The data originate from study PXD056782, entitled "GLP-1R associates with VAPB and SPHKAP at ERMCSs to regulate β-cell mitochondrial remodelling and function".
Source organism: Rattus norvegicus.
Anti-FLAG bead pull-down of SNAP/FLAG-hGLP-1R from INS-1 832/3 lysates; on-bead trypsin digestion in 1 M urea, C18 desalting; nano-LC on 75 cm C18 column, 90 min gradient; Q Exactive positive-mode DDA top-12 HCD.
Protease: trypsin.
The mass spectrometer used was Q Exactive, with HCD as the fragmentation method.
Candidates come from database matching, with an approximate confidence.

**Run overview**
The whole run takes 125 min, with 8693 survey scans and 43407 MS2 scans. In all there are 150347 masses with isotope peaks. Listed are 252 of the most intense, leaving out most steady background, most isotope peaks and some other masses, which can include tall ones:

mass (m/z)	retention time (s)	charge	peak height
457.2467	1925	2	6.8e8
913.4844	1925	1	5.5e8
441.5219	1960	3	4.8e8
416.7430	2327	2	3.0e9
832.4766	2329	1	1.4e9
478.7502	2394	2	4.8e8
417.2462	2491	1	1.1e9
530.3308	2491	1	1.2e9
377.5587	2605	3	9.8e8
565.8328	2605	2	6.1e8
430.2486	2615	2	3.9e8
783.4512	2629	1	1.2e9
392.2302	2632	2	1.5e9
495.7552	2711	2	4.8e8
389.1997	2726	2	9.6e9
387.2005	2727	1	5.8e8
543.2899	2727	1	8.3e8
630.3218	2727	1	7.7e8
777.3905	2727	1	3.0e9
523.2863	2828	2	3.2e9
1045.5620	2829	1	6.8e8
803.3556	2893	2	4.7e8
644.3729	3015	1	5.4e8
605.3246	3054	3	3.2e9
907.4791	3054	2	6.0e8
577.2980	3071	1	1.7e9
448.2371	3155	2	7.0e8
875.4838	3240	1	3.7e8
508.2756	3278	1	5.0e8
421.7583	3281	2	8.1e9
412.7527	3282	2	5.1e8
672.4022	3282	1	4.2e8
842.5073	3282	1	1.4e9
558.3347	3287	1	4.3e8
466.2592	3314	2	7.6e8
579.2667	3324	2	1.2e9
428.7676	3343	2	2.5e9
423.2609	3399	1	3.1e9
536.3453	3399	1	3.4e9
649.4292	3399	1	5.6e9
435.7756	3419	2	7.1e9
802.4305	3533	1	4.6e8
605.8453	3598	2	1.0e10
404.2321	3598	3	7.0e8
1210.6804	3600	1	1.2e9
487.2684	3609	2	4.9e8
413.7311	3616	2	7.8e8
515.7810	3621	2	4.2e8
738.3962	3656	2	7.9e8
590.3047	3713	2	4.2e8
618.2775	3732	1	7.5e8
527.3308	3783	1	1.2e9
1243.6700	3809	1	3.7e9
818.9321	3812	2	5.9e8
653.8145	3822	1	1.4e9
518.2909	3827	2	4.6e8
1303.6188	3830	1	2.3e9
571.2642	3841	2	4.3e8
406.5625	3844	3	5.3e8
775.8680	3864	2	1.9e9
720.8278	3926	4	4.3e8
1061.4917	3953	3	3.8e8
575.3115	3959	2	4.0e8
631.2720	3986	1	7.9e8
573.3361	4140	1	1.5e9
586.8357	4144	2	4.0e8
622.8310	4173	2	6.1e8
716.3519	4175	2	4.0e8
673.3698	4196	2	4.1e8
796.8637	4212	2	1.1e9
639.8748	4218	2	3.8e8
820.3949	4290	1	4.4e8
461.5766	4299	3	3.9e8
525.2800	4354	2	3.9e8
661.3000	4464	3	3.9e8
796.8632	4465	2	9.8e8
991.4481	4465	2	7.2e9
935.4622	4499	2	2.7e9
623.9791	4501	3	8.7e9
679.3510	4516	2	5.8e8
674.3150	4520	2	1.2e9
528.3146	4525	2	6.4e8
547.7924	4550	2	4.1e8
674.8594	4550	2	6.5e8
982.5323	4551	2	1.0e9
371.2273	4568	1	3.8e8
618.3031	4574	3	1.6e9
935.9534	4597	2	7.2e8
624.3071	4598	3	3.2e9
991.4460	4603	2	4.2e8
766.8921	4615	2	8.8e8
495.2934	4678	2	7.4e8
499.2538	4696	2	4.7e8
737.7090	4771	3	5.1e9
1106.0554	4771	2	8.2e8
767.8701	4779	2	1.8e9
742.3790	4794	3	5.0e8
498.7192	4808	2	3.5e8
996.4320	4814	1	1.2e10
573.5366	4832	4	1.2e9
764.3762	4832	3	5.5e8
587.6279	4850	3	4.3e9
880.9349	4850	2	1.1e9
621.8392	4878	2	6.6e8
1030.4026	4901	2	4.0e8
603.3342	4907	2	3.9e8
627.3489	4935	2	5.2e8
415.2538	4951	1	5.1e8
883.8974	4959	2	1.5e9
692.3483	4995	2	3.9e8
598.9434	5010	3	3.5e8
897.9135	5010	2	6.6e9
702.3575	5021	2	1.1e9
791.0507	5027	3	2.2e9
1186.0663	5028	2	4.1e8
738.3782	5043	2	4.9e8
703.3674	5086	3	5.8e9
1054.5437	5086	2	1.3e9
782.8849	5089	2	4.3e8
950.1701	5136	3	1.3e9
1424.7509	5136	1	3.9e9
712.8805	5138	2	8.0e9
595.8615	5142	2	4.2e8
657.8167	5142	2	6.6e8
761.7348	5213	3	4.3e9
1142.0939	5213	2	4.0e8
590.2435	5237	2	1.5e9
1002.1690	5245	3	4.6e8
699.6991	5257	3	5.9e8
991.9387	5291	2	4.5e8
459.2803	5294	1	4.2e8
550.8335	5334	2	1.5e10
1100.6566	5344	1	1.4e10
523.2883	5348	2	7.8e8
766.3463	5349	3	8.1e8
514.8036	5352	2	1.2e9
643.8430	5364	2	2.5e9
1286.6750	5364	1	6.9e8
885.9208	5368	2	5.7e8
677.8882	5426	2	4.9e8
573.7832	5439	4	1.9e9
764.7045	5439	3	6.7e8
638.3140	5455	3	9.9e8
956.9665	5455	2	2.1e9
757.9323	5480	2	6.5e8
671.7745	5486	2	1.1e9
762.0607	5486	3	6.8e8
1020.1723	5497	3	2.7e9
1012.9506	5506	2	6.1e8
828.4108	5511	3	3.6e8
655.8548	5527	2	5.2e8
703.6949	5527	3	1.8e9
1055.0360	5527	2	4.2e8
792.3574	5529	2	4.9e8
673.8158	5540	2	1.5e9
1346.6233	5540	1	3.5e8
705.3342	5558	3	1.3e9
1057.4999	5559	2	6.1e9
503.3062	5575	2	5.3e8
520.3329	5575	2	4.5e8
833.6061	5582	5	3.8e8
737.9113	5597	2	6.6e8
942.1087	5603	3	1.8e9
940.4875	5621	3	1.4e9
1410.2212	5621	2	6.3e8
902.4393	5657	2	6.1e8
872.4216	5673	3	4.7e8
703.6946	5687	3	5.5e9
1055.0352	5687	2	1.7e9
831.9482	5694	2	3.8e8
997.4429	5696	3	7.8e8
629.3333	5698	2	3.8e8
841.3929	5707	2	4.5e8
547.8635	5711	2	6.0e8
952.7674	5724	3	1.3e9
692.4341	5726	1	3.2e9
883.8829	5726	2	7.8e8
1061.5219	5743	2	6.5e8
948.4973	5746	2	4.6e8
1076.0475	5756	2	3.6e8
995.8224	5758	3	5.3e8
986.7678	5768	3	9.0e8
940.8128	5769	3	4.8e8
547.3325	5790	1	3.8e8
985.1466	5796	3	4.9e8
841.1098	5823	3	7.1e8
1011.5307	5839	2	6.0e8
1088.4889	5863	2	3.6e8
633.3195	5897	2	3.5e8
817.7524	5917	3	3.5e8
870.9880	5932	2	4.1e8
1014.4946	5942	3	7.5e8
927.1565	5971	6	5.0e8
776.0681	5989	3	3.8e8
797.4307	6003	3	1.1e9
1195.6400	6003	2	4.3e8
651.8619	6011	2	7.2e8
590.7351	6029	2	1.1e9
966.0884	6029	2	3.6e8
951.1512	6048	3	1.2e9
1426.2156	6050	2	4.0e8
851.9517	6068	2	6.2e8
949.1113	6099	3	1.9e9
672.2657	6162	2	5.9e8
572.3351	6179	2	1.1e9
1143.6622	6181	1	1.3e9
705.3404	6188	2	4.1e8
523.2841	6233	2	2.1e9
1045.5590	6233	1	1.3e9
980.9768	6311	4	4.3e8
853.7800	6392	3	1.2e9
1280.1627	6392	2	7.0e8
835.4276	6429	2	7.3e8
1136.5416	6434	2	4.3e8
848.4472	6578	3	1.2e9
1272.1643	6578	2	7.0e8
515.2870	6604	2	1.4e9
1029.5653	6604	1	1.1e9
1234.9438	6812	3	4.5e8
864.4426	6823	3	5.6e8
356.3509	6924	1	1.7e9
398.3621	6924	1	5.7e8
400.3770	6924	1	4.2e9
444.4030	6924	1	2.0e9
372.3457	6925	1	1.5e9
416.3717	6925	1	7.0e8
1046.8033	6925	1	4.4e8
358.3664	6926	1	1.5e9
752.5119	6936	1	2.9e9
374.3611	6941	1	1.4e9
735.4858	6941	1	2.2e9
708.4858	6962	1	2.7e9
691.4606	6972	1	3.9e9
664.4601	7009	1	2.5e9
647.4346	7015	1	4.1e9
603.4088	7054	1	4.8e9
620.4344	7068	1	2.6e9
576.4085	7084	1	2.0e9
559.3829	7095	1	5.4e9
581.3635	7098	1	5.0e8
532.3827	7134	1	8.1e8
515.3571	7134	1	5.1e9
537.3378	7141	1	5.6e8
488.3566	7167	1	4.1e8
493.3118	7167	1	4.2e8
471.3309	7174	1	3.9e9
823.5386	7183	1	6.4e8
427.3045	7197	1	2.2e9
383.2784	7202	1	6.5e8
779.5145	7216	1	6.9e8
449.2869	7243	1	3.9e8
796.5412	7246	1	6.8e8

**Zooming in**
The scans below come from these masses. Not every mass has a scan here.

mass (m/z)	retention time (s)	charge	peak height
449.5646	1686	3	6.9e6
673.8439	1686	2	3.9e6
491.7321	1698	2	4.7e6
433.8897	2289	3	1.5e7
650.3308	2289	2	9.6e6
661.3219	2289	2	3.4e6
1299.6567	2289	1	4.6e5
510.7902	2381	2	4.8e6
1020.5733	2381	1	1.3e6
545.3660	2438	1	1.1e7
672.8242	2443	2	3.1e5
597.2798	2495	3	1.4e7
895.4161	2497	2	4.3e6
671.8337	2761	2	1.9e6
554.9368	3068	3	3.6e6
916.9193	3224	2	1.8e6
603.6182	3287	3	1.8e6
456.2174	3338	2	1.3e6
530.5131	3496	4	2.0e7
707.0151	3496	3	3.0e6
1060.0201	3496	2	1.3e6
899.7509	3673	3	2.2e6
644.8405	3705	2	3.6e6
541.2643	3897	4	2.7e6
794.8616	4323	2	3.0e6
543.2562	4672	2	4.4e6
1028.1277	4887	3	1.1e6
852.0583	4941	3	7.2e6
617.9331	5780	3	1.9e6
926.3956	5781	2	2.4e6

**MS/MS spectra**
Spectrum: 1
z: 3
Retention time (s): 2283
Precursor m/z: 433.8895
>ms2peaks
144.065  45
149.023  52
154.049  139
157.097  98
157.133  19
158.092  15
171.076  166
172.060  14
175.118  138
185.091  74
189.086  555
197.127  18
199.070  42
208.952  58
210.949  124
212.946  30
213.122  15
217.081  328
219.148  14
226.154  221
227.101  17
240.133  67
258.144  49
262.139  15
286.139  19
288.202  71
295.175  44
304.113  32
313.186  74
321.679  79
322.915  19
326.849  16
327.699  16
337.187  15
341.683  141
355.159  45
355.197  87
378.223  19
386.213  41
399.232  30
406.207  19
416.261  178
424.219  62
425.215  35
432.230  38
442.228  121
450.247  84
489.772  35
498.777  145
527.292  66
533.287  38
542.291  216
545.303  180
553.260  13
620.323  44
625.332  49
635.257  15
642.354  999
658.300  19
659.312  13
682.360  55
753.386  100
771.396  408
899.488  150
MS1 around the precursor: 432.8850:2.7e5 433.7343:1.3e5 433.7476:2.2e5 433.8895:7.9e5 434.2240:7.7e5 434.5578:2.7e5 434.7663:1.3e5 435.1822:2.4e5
Candidates, best first:
1) SESPKEPEQLR (prob. 99%)
Annotation: 642.354 y5; 189.086 a2; 771.396 y6; 217.081 b2; 226.154 internal PK; 542.291 y9++; 545.303 y4; 416.261 y3; 899.488 y7; 498.777 y8++; 175.118 y1; 442.228 internal ESPK; 753.386 y6-H2O; 157.097 internal SP-CO; 355.197 internal PKE; 450.247 y7++; 321.679 y5++; 185.091 internal SP; 313.186 internal SPK; 288.202 y2; 240.133 internal KE-H2O; 527.292 y4-H2O; 258.144 internal KE; 625.332 y5-NH3; 355.159 internal PEQ; 295.175 internal SPK-H2O; 199.070 b2-H2O; 533.287 y9-H2O++; 489.772 y8-H2O++; 304.113 b3; 399.232 y3-NH3; 658.300 b6; 227.101 internal EP; 158.092 y1-NH3; 337.187 internal PKE-H2O

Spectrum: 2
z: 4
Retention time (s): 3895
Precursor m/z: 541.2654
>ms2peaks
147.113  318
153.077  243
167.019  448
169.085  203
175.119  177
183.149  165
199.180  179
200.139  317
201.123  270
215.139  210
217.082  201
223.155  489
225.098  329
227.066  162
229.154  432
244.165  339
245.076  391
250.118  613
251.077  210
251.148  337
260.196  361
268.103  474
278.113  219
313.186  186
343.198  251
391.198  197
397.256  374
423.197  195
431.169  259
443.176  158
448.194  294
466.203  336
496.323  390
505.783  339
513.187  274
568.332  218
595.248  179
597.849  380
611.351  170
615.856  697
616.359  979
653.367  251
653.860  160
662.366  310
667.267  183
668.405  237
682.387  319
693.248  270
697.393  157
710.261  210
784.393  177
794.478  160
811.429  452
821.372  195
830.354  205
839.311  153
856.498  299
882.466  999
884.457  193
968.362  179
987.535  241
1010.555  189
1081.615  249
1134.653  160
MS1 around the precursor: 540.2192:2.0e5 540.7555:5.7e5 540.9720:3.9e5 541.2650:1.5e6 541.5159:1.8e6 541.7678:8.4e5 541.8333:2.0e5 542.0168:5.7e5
Candidates, best first:
1) (+43.01)-HSPTEDEEIAKAEADVHIK (prob. 65%)
Annotation: 882.466 y8; 268.103 b2; 811.429 y7; 496.323 y4; 597.849 y11++; 397.256 y3; 260.196 y2; 505.783 y9++; 466.203 b4; 682.387 y6; 147.113 y1; 662.366 y12++; 448.194 b4-H2O; 653.367 y12-H2O++; 153.077 a1; 423.197 internal ADVH; 1010.555 y9; 595.248 b5; 968.362 b8; 784.393 y14++; 611.351 y5; 653.860 y12-NH3++; 443.176 internal PTED; 839.311 b7

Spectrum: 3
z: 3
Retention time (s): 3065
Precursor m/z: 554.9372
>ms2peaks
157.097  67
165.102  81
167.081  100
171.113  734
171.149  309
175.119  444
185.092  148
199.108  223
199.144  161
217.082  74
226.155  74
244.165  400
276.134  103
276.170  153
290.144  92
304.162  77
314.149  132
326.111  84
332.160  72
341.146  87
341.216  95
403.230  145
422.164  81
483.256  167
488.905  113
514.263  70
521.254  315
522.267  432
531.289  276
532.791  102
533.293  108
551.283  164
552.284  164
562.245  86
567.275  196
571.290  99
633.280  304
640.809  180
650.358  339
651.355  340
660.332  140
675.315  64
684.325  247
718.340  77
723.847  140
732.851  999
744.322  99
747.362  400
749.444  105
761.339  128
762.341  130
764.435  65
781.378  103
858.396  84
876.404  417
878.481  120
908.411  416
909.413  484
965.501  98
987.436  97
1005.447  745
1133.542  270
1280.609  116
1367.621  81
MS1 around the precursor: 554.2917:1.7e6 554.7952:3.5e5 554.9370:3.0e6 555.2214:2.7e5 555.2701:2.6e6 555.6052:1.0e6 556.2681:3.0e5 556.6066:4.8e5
Candidates, best first:
1) TPPSFKEESEQIDR (prob. 99%)
Annotation: 732.851 y12++; 1005.447 y8; 171.113 a2; 175.119 y1; 876.404 y7; 747.362 y6; 521.254 y13+++; 531.289 y4; 1133.542 y9; 684.325 y11++; 199.108 b2; 567.275 y9++; 640.809 y10++; 276.170 internal FK; 185.092 internal PS; 403.230 y3; 660.332 y5; 723.847 y12-H2O++; 314.149 internal PSF-H2O; 1280.609 y10; 488.905 y12+++; 781.378 y13++; 167.081 internal PS-H2O; 987.436 y8-H2O; 290.144 y2; 858.396 y7-H2O; 718.340 internal PSFKEE; 217.082 internal ES; 332.160 internal PSF; 514.263 y4-NH3; 157.097 internal PS-CO; 675.315 y11-H2O++

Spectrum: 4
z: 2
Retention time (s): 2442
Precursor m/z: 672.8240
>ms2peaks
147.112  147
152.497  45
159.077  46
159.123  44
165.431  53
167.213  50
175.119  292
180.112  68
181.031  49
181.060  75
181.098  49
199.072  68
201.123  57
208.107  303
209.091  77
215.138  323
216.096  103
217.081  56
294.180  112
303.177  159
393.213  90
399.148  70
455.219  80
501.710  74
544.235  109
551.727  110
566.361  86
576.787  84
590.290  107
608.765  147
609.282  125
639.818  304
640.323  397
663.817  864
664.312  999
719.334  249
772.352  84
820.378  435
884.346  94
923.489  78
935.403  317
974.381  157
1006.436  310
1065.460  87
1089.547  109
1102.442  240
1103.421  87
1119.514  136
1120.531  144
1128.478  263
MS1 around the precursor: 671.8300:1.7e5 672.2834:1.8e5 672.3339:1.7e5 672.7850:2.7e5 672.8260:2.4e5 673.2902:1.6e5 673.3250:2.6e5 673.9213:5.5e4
Candidates, best first:
1) QPIADTEASEQR (prob. 99%)
Annotation: 664.312 precursor-NH3++; 663.817 precursor-H2O++; 820.378 y7; 935.403 y8; 1006.436 y9; 208.107 b2-H2O; 175.119 y1; 719.334 y6; 303.177 y2; 1119.514 y10; 609.282 b6-NH3; 590.290 y5; 393.213 b4-NH3; 209.091 b2-NH3; 199.072 internal DT-H2O; 217.081 internal DT; 159.077 internal AS

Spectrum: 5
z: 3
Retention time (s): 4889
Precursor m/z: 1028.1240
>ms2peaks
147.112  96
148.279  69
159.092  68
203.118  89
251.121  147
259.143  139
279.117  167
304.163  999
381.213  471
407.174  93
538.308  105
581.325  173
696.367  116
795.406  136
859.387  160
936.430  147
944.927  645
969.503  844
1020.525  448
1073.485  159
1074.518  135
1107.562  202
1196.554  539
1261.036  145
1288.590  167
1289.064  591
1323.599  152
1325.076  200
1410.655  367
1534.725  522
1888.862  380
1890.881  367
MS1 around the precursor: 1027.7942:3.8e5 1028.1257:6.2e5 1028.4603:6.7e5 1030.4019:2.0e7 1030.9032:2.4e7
Candidates, best first:
1) GVFMAGEEDGSLPEDHSSESPQVDTVSFK picked at isotope +1 (prob. 90%)
Annotation: 304.163 b3; 944.927 y17++; 381.213 y3; 1020.525 y9; 1888.862 y17; 1410.655 y13; 1107.562 y10; 581.325 y5; 279.117 internal FM; 1288.590 y24++; 1073.485 y20++; 251.121 internal FM-CO; 936.430 y17-NH3++; 795.406 y7; 696.367 y6; 147.112 y1; 407.174 internal FMAG

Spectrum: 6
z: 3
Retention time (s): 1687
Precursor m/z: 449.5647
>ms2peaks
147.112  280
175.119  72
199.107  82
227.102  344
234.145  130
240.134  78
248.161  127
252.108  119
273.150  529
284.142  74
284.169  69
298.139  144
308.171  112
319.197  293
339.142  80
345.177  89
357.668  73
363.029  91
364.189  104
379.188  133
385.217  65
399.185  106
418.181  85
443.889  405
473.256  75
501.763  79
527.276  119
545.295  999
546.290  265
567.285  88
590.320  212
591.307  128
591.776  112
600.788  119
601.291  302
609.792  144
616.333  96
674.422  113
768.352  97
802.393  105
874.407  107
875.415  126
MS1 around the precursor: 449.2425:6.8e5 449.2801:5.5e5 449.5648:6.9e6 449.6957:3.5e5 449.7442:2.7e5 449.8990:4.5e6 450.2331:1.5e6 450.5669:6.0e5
Candidates, best first:
1) KESKEEAPEATK (prob. 99%)
Annotation: 545.295 y5; 273.150 y5++; 443.889 precursor-NH3+++; 227.102 internal PE; 601.291 y11-NH3++; 319.197 y3; 147.112 y1; 298.139 internal EAP; 609.792 y11++; 248.161 y2; 600.788 b11++; 527.276 y5-H2O; 591.776 b11-H2O++; 874.407 y8; 399.185 internal PEAT; 802.393 b7; 364.189 y7-H2O++; 616.333 y6; 345.177 b3; 199.107 internal PE-CO; 501.763 y9++; 240.134 b2-H2O; 357.668 b6-NH3++

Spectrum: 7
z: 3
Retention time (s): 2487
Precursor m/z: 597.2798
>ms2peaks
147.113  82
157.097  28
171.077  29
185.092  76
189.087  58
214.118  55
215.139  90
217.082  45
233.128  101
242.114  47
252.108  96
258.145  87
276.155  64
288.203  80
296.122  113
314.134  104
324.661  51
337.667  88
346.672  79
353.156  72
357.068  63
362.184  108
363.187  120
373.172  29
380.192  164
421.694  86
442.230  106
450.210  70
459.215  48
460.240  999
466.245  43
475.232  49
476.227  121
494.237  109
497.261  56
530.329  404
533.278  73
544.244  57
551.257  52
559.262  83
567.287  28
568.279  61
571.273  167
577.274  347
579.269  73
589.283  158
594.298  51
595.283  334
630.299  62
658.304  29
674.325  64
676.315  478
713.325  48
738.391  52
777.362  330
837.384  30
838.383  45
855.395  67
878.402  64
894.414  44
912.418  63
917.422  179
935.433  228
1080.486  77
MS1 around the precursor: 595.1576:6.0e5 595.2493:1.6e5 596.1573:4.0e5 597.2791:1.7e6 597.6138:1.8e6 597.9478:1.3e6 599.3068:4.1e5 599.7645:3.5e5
Candidates, best first:
1) ELHNTPYGTTSEPSEK (prob. 99%)
Annotation: 460.240 y4; 676.315 y6; 577.274 b5-H2O; 595.283 b5; 777.362 y7; 935.433 y9; 917.422 y9-H2O; 571.273 y5-H2O; 380.192 b3; 589.283 y5; 476.227 b4-H2O; 363.187 y3; 296.122 internal SEP-H2O; 494.237 b4; 362.184 b3-H2O; 442.230 y4-H2O; 314.134 internal SEP; 252.108 internal HN; 215.139 a2; 337.667 b6-H2O++; 258.145 y2-H2O; 147.113 y1; 346.672 b6++; 1080.486 y10-H2O; 185.092 internal PS; 353.156 internal HNT; 450.210 internal HNTP; 855.395 b7; 276.155 y2; 878.402 y8; 674.325 b6-H2O; 912.418 b8; 189.087 internal TS; 459.215 y9-H2O++; 217.082 internal SE; 894.414 b8-H2O; 837.384 b7-H2O; 171.077 internal TS-H2O; 658.304 y6-H2O; 157.097 internal PS-CO; 567.287 a5

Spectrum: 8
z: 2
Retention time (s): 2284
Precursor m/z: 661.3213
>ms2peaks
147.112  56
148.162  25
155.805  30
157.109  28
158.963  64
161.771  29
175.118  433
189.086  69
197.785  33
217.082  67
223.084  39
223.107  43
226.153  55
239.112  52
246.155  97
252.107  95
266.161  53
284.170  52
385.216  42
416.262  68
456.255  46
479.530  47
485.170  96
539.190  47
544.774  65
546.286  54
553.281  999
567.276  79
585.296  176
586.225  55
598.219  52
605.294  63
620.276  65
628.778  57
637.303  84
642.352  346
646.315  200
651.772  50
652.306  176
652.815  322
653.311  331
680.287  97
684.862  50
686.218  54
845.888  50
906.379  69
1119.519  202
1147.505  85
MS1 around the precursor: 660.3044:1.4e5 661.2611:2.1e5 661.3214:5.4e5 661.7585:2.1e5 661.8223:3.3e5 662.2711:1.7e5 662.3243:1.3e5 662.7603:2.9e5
Candidates, best first: none found

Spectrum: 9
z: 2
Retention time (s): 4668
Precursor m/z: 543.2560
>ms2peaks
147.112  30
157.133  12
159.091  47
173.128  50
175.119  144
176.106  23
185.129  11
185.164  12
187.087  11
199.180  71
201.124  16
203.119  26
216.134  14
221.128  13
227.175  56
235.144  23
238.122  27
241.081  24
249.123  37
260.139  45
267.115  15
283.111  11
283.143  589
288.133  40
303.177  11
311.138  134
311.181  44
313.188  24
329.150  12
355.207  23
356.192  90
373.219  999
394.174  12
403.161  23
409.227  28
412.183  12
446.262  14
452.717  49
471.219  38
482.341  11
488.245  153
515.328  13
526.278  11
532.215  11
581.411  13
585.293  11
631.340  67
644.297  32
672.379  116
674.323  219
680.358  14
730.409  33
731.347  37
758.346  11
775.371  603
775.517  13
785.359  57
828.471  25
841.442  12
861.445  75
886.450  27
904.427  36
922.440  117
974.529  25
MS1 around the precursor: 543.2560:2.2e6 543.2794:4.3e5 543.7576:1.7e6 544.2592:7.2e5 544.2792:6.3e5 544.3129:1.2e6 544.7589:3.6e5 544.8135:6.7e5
Candidates, best first:
1) YFTWDPTR (prob. 99%)
Annotation: 373.219 y3; 775.371 y6; 283.143 a2; 674.323 y5; 488.245 y4; 175.119 y1; 311.138 b2; 922.440 y7; 356.192 y3-NH3; 452.717 y7-H2O++; 159.091 immonium W; 260.139 internal TW-CO; 288.133 internal TW; 471.219 y4-NH3; 249.123 internal FT; 904.427 y7-H2O; 355.207 y3-H2O; 403.161 internal TWD; 221.128 internal FT-CO; 412.183 b3; 329.150 y5-NH3++; 394.174 b3-H2O; 758.346 y6-NH3

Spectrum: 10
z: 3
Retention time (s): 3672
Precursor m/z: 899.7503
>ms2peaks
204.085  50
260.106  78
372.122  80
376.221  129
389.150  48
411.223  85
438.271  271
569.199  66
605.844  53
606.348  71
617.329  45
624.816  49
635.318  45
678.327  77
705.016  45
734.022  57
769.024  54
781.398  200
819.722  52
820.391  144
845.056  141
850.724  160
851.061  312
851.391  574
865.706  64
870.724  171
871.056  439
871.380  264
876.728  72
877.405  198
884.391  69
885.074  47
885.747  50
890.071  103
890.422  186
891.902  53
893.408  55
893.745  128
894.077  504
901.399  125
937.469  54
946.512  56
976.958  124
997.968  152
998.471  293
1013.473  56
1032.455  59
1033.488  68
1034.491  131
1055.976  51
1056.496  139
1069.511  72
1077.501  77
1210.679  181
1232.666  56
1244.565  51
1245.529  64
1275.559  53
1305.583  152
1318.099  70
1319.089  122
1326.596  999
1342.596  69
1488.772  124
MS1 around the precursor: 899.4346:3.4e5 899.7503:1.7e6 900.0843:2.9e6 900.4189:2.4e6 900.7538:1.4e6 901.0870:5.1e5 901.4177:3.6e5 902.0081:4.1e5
Candidates, best first: unknown

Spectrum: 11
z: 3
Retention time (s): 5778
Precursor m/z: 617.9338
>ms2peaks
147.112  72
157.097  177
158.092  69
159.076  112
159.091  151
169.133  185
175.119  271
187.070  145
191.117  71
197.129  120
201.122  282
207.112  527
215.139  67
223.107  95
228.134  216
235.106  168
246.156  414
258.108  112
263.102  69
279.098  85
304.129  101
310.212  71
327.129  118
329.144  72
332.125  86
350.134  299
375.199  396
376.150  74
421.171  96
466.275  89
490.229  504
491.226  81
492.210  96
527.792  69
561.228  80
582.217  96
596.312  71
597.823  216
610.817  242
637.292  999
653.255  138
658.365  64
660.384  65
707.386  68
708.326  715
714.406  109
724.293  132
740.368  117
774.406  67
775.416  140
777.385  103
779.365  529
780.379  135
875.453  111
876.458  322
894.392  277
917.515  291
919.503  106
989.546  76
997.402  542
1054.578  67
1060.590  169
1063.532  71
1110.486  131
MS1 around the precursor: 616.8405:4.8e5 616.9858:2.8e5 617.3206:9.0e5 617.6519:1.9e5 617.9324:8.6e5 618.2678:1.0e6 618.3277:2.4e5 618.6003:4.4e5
Candidates, best first:
1) AYDAASYLCDAAFDEAR (prob. 99%)
Annotation: 637.292 y5; 708.326 y6; 997.402 y9; 779.365 y7; 207.112 a2; 490.229 y4; 246.156 y2; 375.199 y3; 350.134 b3; 894.392 y8; 175.119 y1; 235.106 b2; 187.070 internal DA; 724.293 b7-H2O; 1110.486 y10; 258.108 internal DAA; 159.076 internal AS; 421.171 b4; 492.210 b5; 332.125 b3-H2O; 279.098 internal YD; 561.228 b6-H2O; 158.092 y1-NH3; 263.102 internal FD

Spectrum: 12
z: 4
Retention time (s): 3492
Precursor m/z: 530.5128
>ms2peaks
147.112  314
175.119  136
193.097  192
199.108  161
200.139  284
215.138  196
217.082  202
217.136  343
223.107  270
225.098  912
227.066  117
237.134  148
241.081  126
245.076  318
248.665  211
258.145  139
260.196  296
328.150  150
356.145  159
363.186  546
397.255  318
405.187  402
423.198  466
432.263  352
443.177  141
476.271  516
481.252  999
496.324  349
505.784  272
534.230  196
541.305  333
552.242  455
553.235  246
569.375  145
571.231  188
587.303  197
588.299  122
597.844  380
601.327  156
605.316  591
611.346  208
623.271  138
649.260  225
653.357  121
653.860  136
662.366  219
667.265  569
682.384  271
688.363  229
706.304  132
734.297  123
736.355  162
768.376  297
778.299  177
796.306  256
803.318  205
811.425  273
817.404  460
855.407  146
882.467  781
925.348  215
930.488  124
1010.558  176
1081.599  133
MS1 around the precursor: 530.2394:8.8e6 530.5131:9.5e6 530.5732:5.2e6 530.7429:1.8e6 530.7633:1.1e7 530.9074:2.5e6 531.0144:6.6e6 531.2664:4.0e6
Candidates, best first:
1) HSPTEDEEIAKAEADVHIK (prob. 99%)
Annotation: 225.098 b2; 882.467 y8; 667.265 b6; 423.198 b4; 552.242 b5; 405.187 b4-H2O; 597.844 y11++; 496.324 y4; 541.305 y10++; 245.076 internal ED; 397.255 y3; 147.112 y1; 260.196 y2; 200.139 internal AK; 811.425 y7; 505.784 y9++; 682.384 y6; 796.306 b7; 649.260 b6-H2O; 662.366 y12++; 925.348 b8; 248.665 y4++; 611.346 y5; 217.082 internal ED-CO; 534.230 b5-H2O; 778.299 b7-H2O; 1010.558 y9; 199.108 internal PT; 328.150 internal PTE; 237.134 internal VH; 443.177 internal PTED; 653.860 y12-H2O++ iso1; 1081.599 y10; 653.357 y12-H2O++; 227.066 internal ED-H2O

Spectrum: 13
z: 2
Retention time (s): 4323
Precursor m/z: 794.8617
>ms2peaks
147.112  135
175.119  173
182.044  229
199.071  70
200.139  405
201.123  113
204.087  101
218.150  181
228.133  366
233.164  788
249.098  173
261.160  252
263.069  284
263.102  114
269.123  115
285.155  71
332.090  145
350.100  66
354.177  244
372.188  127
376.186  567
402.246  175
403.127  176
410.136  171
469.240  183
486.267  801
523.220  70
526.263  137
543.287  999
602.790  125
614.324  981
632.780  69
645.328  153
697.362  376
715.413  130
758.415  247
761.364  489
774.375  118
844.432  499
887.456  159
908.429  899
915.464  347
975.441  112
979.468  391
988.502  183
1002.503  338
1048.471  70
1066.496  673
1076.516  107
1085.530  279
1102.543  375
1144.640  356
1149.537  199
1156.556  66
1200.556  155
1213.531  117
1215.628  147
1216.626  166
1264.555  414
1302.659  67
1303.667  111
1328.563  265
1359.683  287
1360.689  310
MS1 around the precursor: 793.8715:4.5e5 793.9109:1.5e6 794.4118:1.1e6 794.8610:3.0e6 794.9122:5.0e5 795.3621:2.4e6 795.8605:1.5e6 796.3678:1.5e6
Candidates, best first:
1) LFDM(+15.99)SAFM(+15.99)AGPGNAK (prob. 99%)
Annotation: 543.287 y6; 614.324 y7; 908.429 y9; 486.267 y5; 233.164 a2; 1066.496 y11; 376.186 b3; 844.432 y9-CH4SO; 761.364 y8; 1264.555 y13-CH4SO; 200.139 y2-H2O; 979.468 y10; 697.362 y8-CH4SO; 915.464 y10-CH4SO; 1002.503 y11-CH4SO; 263.069 internal DM(+15.99); 1328.563 y13; 261.160 b2; 1149.537 y12-CH4SO; 469.240 y5-NH3; 218.150 y2; 410.136 internal FDM(+15.99); 332.090 internal DM(+15.99)S-H2O; 526.263 y6-NH3; 147.112 y1; 372.188 y4-NH3; 1213.531 y12; 269.123 internal PGN; 263.102 internal FD; 201.123 y2-NH3; 523.220 b4; 350.100 internal DM(+15.99)S

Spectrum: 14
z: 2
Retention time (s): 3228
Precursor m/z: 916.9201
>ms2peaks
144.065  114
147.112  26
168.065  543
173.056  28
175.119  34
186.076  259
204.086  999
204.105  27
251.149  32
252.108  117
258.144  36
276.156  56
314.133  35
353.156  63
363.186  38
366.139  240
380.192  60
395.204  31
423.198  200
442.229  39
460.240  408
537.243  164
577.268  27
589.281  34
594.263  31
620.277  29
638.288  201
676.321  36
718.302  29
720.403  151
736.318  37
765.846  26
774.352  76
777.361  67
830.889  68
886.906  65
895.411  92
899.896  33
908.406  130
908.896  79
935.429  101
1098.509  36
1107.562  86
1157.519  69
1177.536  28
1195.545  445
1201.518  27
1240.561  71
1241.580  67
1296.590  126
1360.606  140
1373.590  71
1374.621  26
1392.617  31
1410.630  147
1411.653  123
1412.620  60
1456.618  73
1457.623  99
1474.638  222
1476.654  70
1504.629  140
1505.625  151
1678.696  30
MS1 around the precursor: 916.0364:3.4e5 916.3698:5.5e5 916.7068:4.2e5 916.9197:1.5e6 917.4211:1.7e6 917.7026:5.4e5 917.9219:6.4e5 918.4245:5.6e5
Against scan 7, the neutral mass is about 43.01 Da heavier. Recurring here: scan 7's y1, y2, y3, y4, y5, y6, y7 and y9. Moved by the same mass: that scan's b3 to 423.198, b4 to 537.243, b5 to 638.288.
Candidates, best first:
1) (+43.01)-ELHNTPYGTTSEPSEK (prob. 90%)
Annotation: 1195.545 y11; 460.240 y4; 638.288 b5; 423.198 b3; 537.243 b4; 1410.630 y13; 908.406 precursor-NH3++; 1296.590 y12; 935.429 y9; 774.352 y14++; 1373.590 b12; 1157.519 b10; 830.889 y15++; 777.361 y7; 353.156 internal HNT; 276.156 y2; 442.229 y4-H2O; 363.186 y3; 676.321 y6; 258.144 a2; 314.133 internal SEP; 589.281 y5; 1392.617 y13-H2O; 395.204 a3; 620.277 b5-H2O; 173.056 b1; 1177.536 y11-H2O; 765.846 y14-NH3++; 147.112 y1

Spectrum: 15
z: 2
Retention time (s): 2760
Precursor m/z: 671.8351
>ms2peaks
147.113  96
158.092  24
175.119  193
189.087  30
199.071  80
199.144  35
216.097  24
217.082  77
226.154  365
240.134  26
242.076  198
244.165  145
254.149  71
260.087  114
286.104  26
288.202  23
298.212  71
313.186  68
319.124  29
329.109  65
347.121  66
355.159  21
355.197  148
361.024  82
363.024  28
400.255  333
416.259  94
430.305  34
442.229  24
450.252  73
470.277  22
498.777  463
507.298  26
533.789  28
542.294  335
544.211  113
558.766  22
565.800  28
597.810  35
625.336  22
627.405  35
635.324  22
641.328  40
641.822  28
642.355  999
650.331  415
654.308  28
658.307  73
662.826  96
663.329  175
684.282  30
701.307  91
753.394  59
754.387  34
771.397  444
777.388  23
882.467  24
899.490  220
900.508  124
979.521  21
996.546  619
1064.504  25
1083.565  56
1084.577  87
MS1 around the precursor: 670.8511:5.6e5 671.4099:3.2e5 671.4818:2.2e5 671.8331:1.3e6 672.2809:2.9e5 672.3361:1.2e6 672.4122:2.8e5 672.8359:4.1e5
Relative to scan 1, the neutral mass is about 43.01 Da heavier. Shared peaks include that scan's y2, y3, y5, y6, y7, y7++, y8++ and y9++. Moved by the same mass: that scan's b2 to 260.087, b3 to 347.121, b6 to 701.307.
Candidates, best first:
1) (+43.01)-SESPKEPEQLR (prob. 90%)
Annotation: 642.355 y5; 996.546 y8; 498.777 y8++; 771.397 y6; 226.154 internal PK; 542.294 y9++; 899.490 y7; 242.076 b2-H2O; 175.119 y1; 663.329 precursor-NH3++; 355.197 internal PKE; 260.087 b2; 662.826 precursor-H2O++; 416.259 y3; 701.307 b6; 199.071 internal ES-H2O; 217.082 internal ES; 450.252 y7++; 313.186 internal SPK; 347.121 b3; 329.109 b3-H2O; 753.394 y6-H2O; 1083.565 y9; 597.810 y10-H2O++; 684.282 b6-NH3; 189.087 internal ES-CO; 319.124 a3; 533.789 y9-NH3++; 158.092 y1-NH3; 442.229 internal ESPK; 882.467 y7-NH3; 288.202 y2; 625.336 y5-NH3; 979.521 y8-NH3; 355.159 internal PEQ

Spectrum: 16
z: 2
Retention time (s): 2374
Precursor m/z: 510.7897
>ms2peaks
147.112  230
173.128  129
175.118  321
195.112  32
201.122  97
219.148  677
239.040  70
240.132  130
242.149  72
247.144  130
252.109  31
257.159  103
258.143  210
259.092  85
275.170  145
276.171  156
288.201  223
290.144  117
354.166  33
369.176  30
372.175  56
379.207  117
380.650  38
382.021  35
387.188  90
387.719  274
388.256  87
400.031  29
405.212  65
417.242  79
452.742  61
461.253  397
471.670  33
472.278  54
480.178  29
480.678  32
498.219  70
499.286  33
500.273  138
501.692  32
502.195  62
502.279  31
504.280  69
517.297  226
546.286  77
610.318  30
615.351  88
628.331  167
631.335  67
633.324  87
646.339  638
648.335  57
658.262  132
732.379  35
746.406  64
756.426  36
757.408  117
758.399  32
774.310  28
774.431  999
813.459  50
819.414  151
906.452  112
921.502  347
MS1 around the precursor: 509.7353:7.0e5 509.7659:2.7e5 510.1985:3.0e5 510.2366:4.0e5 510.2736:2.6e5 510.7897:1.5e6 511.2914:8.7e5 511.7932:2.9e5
Candidates, best first:
1) VFKEEIQK (prob. 99%)
Annotation: 774.431 y6; 219.148 a2; 646.339 y5; 461.253 y7++; 921.502 y7; 387.719 y6++; 147.112 y1; 517.297 y4; 258.143 y2-NH3; 628.331 y5-H2O; 276.171 internal FK; 275.170 y2; 500.273 y4-NH3; 247.144 b2; 379.207 y6-NH3++; 757.408 y6-NH3; 257.159 y2-H2O; 387.188 internal KEE; 633.324 b5; 388.256 y3; 259.092 internal EE; 242.149 internal IQ; 504.280 b4; 405.212 internal FKE; 746.406 b6; 452.742 y7-NH3++; 372.175 internal EEI; 756.426 y6-H2O; 354.166 internal EEI-H2O; 499.286 y4-H2O; 502.279 precursor-NH3++; 369.176 internal KEE-H2O

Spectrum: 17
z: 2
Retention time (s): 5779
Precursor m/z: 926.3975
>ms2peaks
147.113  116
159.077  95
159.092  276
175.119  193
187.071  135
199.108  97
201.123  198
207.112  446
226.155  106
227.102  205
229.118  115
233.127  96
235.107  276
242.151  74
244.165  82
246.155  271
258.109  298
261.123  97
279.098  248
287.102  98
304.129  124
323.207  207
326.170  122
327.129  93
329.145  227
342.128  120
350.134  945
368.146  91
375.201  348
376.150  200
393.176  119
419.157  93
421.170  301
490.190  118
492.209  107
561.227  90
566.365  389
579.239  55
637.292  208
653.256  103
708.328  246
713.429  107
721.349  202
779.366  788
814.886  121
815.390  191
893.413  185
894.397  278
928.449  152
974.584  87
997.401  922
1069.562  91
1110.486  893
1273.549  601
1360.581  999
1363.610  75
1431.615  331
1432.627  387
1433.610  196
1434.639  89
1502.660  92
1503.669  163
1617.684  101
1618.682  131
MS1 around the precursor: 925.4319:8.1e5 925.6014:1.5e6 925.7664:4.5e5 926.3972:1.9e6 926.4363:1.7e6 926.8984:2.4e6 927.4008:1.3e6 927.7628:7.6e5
Same neutral mass as scan 11, in a different charge state and at about the same time. Shared peaks include scan 11's y2, y3, y5, y6, y7, y8, y9 and y10.
Candidates, best first:
1) AYDAASYLCDAAFDEAR (prob. 99%)
Annotation: 1360.581 y12; 350.134 b3; 997.401 y9; 1110.486 y10; 779.366 y7; 1273.549 y11; 207.112 a2; 1432.627 y13 iso1; 375.201 y3; 1431.615 y13; 421.170 b4; 258.109 internal DAA; 894.397 y8; 235.107 b2; 246.155 y2; 279.098 internal YD; 708.328 y6; 637.292 y5; 175.119 y1; 1503.669 y14 iso1; 187.071 internal DA; 1618.682 y15 iso1; 393.176 a4; 492.209 b5; 1617.684 y15; 159.077 internal AS; 1502.660 y14; 561.227 b6-H2O; 579.239 b6

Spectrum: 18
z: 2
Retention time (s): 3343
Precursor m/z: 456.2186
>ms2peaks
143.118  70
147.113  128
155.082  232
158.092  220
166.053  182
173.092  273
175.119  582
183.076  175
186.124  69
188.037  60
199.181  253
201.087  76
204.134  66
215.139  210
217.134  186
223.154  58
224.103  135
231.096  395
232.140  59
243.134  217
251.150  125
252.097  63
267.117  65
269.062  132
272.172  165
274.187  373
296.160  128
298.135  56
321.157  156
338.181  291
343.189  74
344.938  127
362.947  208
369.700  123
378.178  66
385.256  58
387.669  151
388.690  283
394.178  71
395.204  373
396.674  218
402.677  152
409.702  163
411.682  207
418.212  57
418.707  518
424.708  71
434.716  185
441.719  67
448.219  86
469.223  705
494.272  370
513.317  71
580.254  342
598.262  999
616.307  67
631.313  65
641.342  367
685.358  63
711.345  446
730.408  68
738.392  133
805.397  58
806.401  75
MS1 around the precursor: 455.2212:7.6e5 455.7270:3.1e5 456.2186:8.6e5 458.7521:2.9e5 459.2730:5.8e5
Candidates, best first:
1) EALEMYR (prob. 99%)
Annotation: 598.262 y4; 469.223 y3; 175.119 y1; 711.345 y5; 580.254 y4-H2O; 338.181 y2; 173.092 a2; 158.092 y1-NH3; 183.076 b2-H2O; 321.157 y2-NH3; 296.160 b3-H2O; 201.087 b2

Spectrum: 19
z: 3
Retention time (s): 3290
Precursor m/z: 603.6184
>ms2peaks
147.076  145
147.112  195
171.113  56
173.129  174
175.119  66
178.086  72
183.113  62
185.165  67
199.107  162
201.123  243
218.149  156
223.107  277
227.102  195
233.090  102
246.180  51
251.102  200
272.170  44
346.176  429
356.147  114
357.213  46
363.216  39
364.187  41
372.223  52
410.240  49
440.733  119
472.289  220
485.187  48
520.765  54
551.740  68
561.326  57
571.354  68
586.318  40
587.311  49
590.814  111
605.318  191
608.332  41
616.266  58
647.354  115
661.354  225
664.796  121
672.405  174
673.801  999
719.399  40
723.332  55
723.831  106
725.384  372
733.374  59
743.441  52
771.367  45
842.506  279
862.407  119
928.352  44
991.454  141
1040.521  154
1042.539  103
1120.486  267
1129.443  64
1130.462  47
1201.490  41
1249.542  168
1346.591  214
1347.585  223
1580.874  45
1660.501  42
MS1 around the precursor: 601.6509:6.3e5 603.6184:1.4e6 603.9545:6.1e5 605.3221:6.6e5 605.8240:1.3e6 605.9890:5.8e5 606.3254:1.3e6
Candidates, best first:
1) YSLVPEEEEEKEEAK (prob. 99%)
Annotation: 673.801 y11++; 346.176 b3-H2O; 223.107 a2; 1120.486 y9; 201.123 y2-NH3; 1347.585 y11 iso1; 1346.591 y11; 251.102 b2; 147.112 y1; 227.102 internal PE; 1249.542 y10; 199.107 internal PE-CO; 218.149 y2; 991.454 y8; 664.796 y11-H2O++; 862.407 y7; 356.147 internal PEE; 233.090 b2-H2O; 733.374 y6; 616.266 y10-H2O++; 723.332 y12++; 485.187 internal PEEE; 771.367 y13-NH3++; 364.187 b3; 586.318 y5-H2O

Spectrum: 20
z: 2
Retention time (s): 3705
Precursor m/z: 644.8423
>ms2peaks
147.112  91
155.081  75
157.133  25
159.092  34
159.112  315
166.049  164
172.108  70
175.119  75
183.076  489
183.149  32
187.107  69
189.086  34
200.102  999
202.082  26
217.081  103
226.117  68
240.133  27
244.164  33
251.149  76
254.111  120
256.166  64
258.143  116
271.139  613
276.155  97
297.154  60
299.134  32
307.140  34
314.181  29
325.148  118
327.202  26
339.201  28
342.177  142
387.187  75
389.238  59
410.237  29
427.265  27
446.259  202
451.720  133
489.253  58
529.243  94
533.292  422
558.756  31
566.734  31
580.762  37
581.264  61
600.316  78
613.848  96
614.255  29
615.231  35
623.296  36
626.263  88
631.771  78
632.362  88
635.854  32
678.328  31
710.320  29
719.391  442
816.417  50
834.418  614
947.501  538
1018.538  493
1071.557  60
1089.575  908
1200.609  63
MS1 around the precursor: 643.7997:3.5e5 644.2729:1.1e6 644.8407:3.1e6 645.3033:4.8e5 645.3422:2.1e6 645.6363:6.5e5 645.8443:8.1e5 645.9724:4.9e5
Candidates, best first:
1) AQAALDSVSGLEK (prob. 99%)
Annotation: 200.102 b2; 1089.575 y11; 834.418 y8; 271.139 b3; 947.501 y9; 1018.538 y10; 183.076 b2-NH3; 719.391 y7; 533.292 y5; 159.112 internal SV-CO; 446.259 y4; 342.177 b4; 254.111 b3-NH3; 325.148 b4-NH3; 258.143 y2-H2O; 276.155 y2; 147.112 y1; 632.362 y6; 600.316 y12-H2O++; 387.187 internal ALDS; 172.108 a2; 187.107 internal SV; 256.166 internal AAL; 1200.609 y12-NH3; 1071.557 y11-H2O; 389.238 y3; 314.181 a4

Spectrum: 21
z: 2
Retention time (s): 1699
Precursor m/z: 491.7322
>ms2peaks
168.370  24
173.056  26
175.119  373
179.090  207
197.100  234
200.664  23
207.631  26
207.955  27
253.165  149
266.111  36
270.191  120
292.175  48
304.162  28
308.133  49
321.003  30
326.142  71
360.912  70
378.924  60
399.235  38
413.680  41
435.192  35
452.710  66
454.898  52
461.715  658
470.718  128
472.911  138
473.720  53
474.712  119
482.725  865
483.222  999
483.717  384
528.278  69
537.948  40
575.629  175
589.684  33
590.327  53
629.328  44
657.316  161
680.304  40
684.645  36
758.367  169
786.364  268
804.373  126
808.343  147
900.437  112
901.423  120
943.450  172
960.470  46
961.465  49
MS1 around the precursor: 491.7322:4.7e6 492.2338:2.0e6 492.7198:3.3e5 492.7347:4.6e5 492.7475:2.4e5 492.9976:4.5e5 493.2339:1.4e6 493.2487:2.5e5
Candidates, best first:
1) LREEEER + a sodium ion in place of a proton (+21.982 Da) (site open) (prob. 90%)
Annotation: 483.222 precursor-NH3++; 482.725 precursor-H2O++; 175.119 y1; 657.316 b5; 253.165 b2-NH3; 808.343 b6; 270.191 b2; 326.142 y2; 528.278 b4; 308.133 y2-H2O; 629.328 a5; 399.235 b3; 435.192 y6++

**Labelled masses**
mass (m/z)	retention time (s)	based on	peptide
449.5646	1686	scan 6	KESKEEAPEATK
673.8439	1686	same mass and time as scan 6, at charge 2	KESKEEAPEATK
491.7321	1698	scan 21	LREEEER with a sodium ion in place of a proton (+21.982 Da) (unlocalised)
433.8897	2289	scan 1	SESPKEPEQLR
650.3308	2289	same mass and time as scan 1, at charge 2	SESPKEPEQLR
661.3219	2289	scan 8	unknown
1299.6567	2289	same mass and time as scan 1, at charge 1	SESPKEPEQLR
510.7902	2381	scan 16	VFKEEIQK
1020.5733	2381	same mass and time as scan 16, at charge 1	VFKEEIQK
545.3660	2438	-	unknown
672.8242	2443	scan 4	QPIADTEASEQR
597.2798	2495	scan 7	ELHNTPYGTTSEPSEK
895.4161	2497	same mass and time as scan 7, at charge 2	ELHNTPYGTTSEPSEK
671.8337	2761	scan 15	(+43.01)-SESPKEPEQLR
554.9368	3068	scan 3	TPPSFKEESEQIDR
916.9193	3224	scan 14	(+43.01)-ELHNTPYGTTSEPSEK
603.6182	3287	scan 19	YSLVPEEEEEKEEAK
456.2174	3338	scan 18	EALEMYR
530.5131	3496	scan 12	HSPTEDEEIAKAEADVHIK
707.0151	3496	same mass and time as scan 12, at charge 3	HSPTEDEEIAKAEADVHIK
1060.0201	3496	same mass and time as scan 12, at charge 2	HSPTEDEEIAKAEADVHIK
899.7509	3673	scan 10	unknown
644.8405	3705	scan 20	AQAALDSVSGLEK
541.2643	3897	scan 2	(+43.01)-HSPTEDEEIAKAEADVHIK (uncertain)
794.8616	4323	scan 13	LFDM(+15.99)SAFM(+15.99)AGPGNAK
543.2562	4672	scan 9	YFTWDPTR
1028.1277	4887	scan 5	GVFMAGEEDGSLPEDHSSESPQVDTVSFK picked at isotope +1
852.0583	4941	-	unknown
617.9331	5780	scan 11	AYDAASYLCDAAFDEAR
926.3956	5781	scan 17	AYDAASYLCDAAFDEAR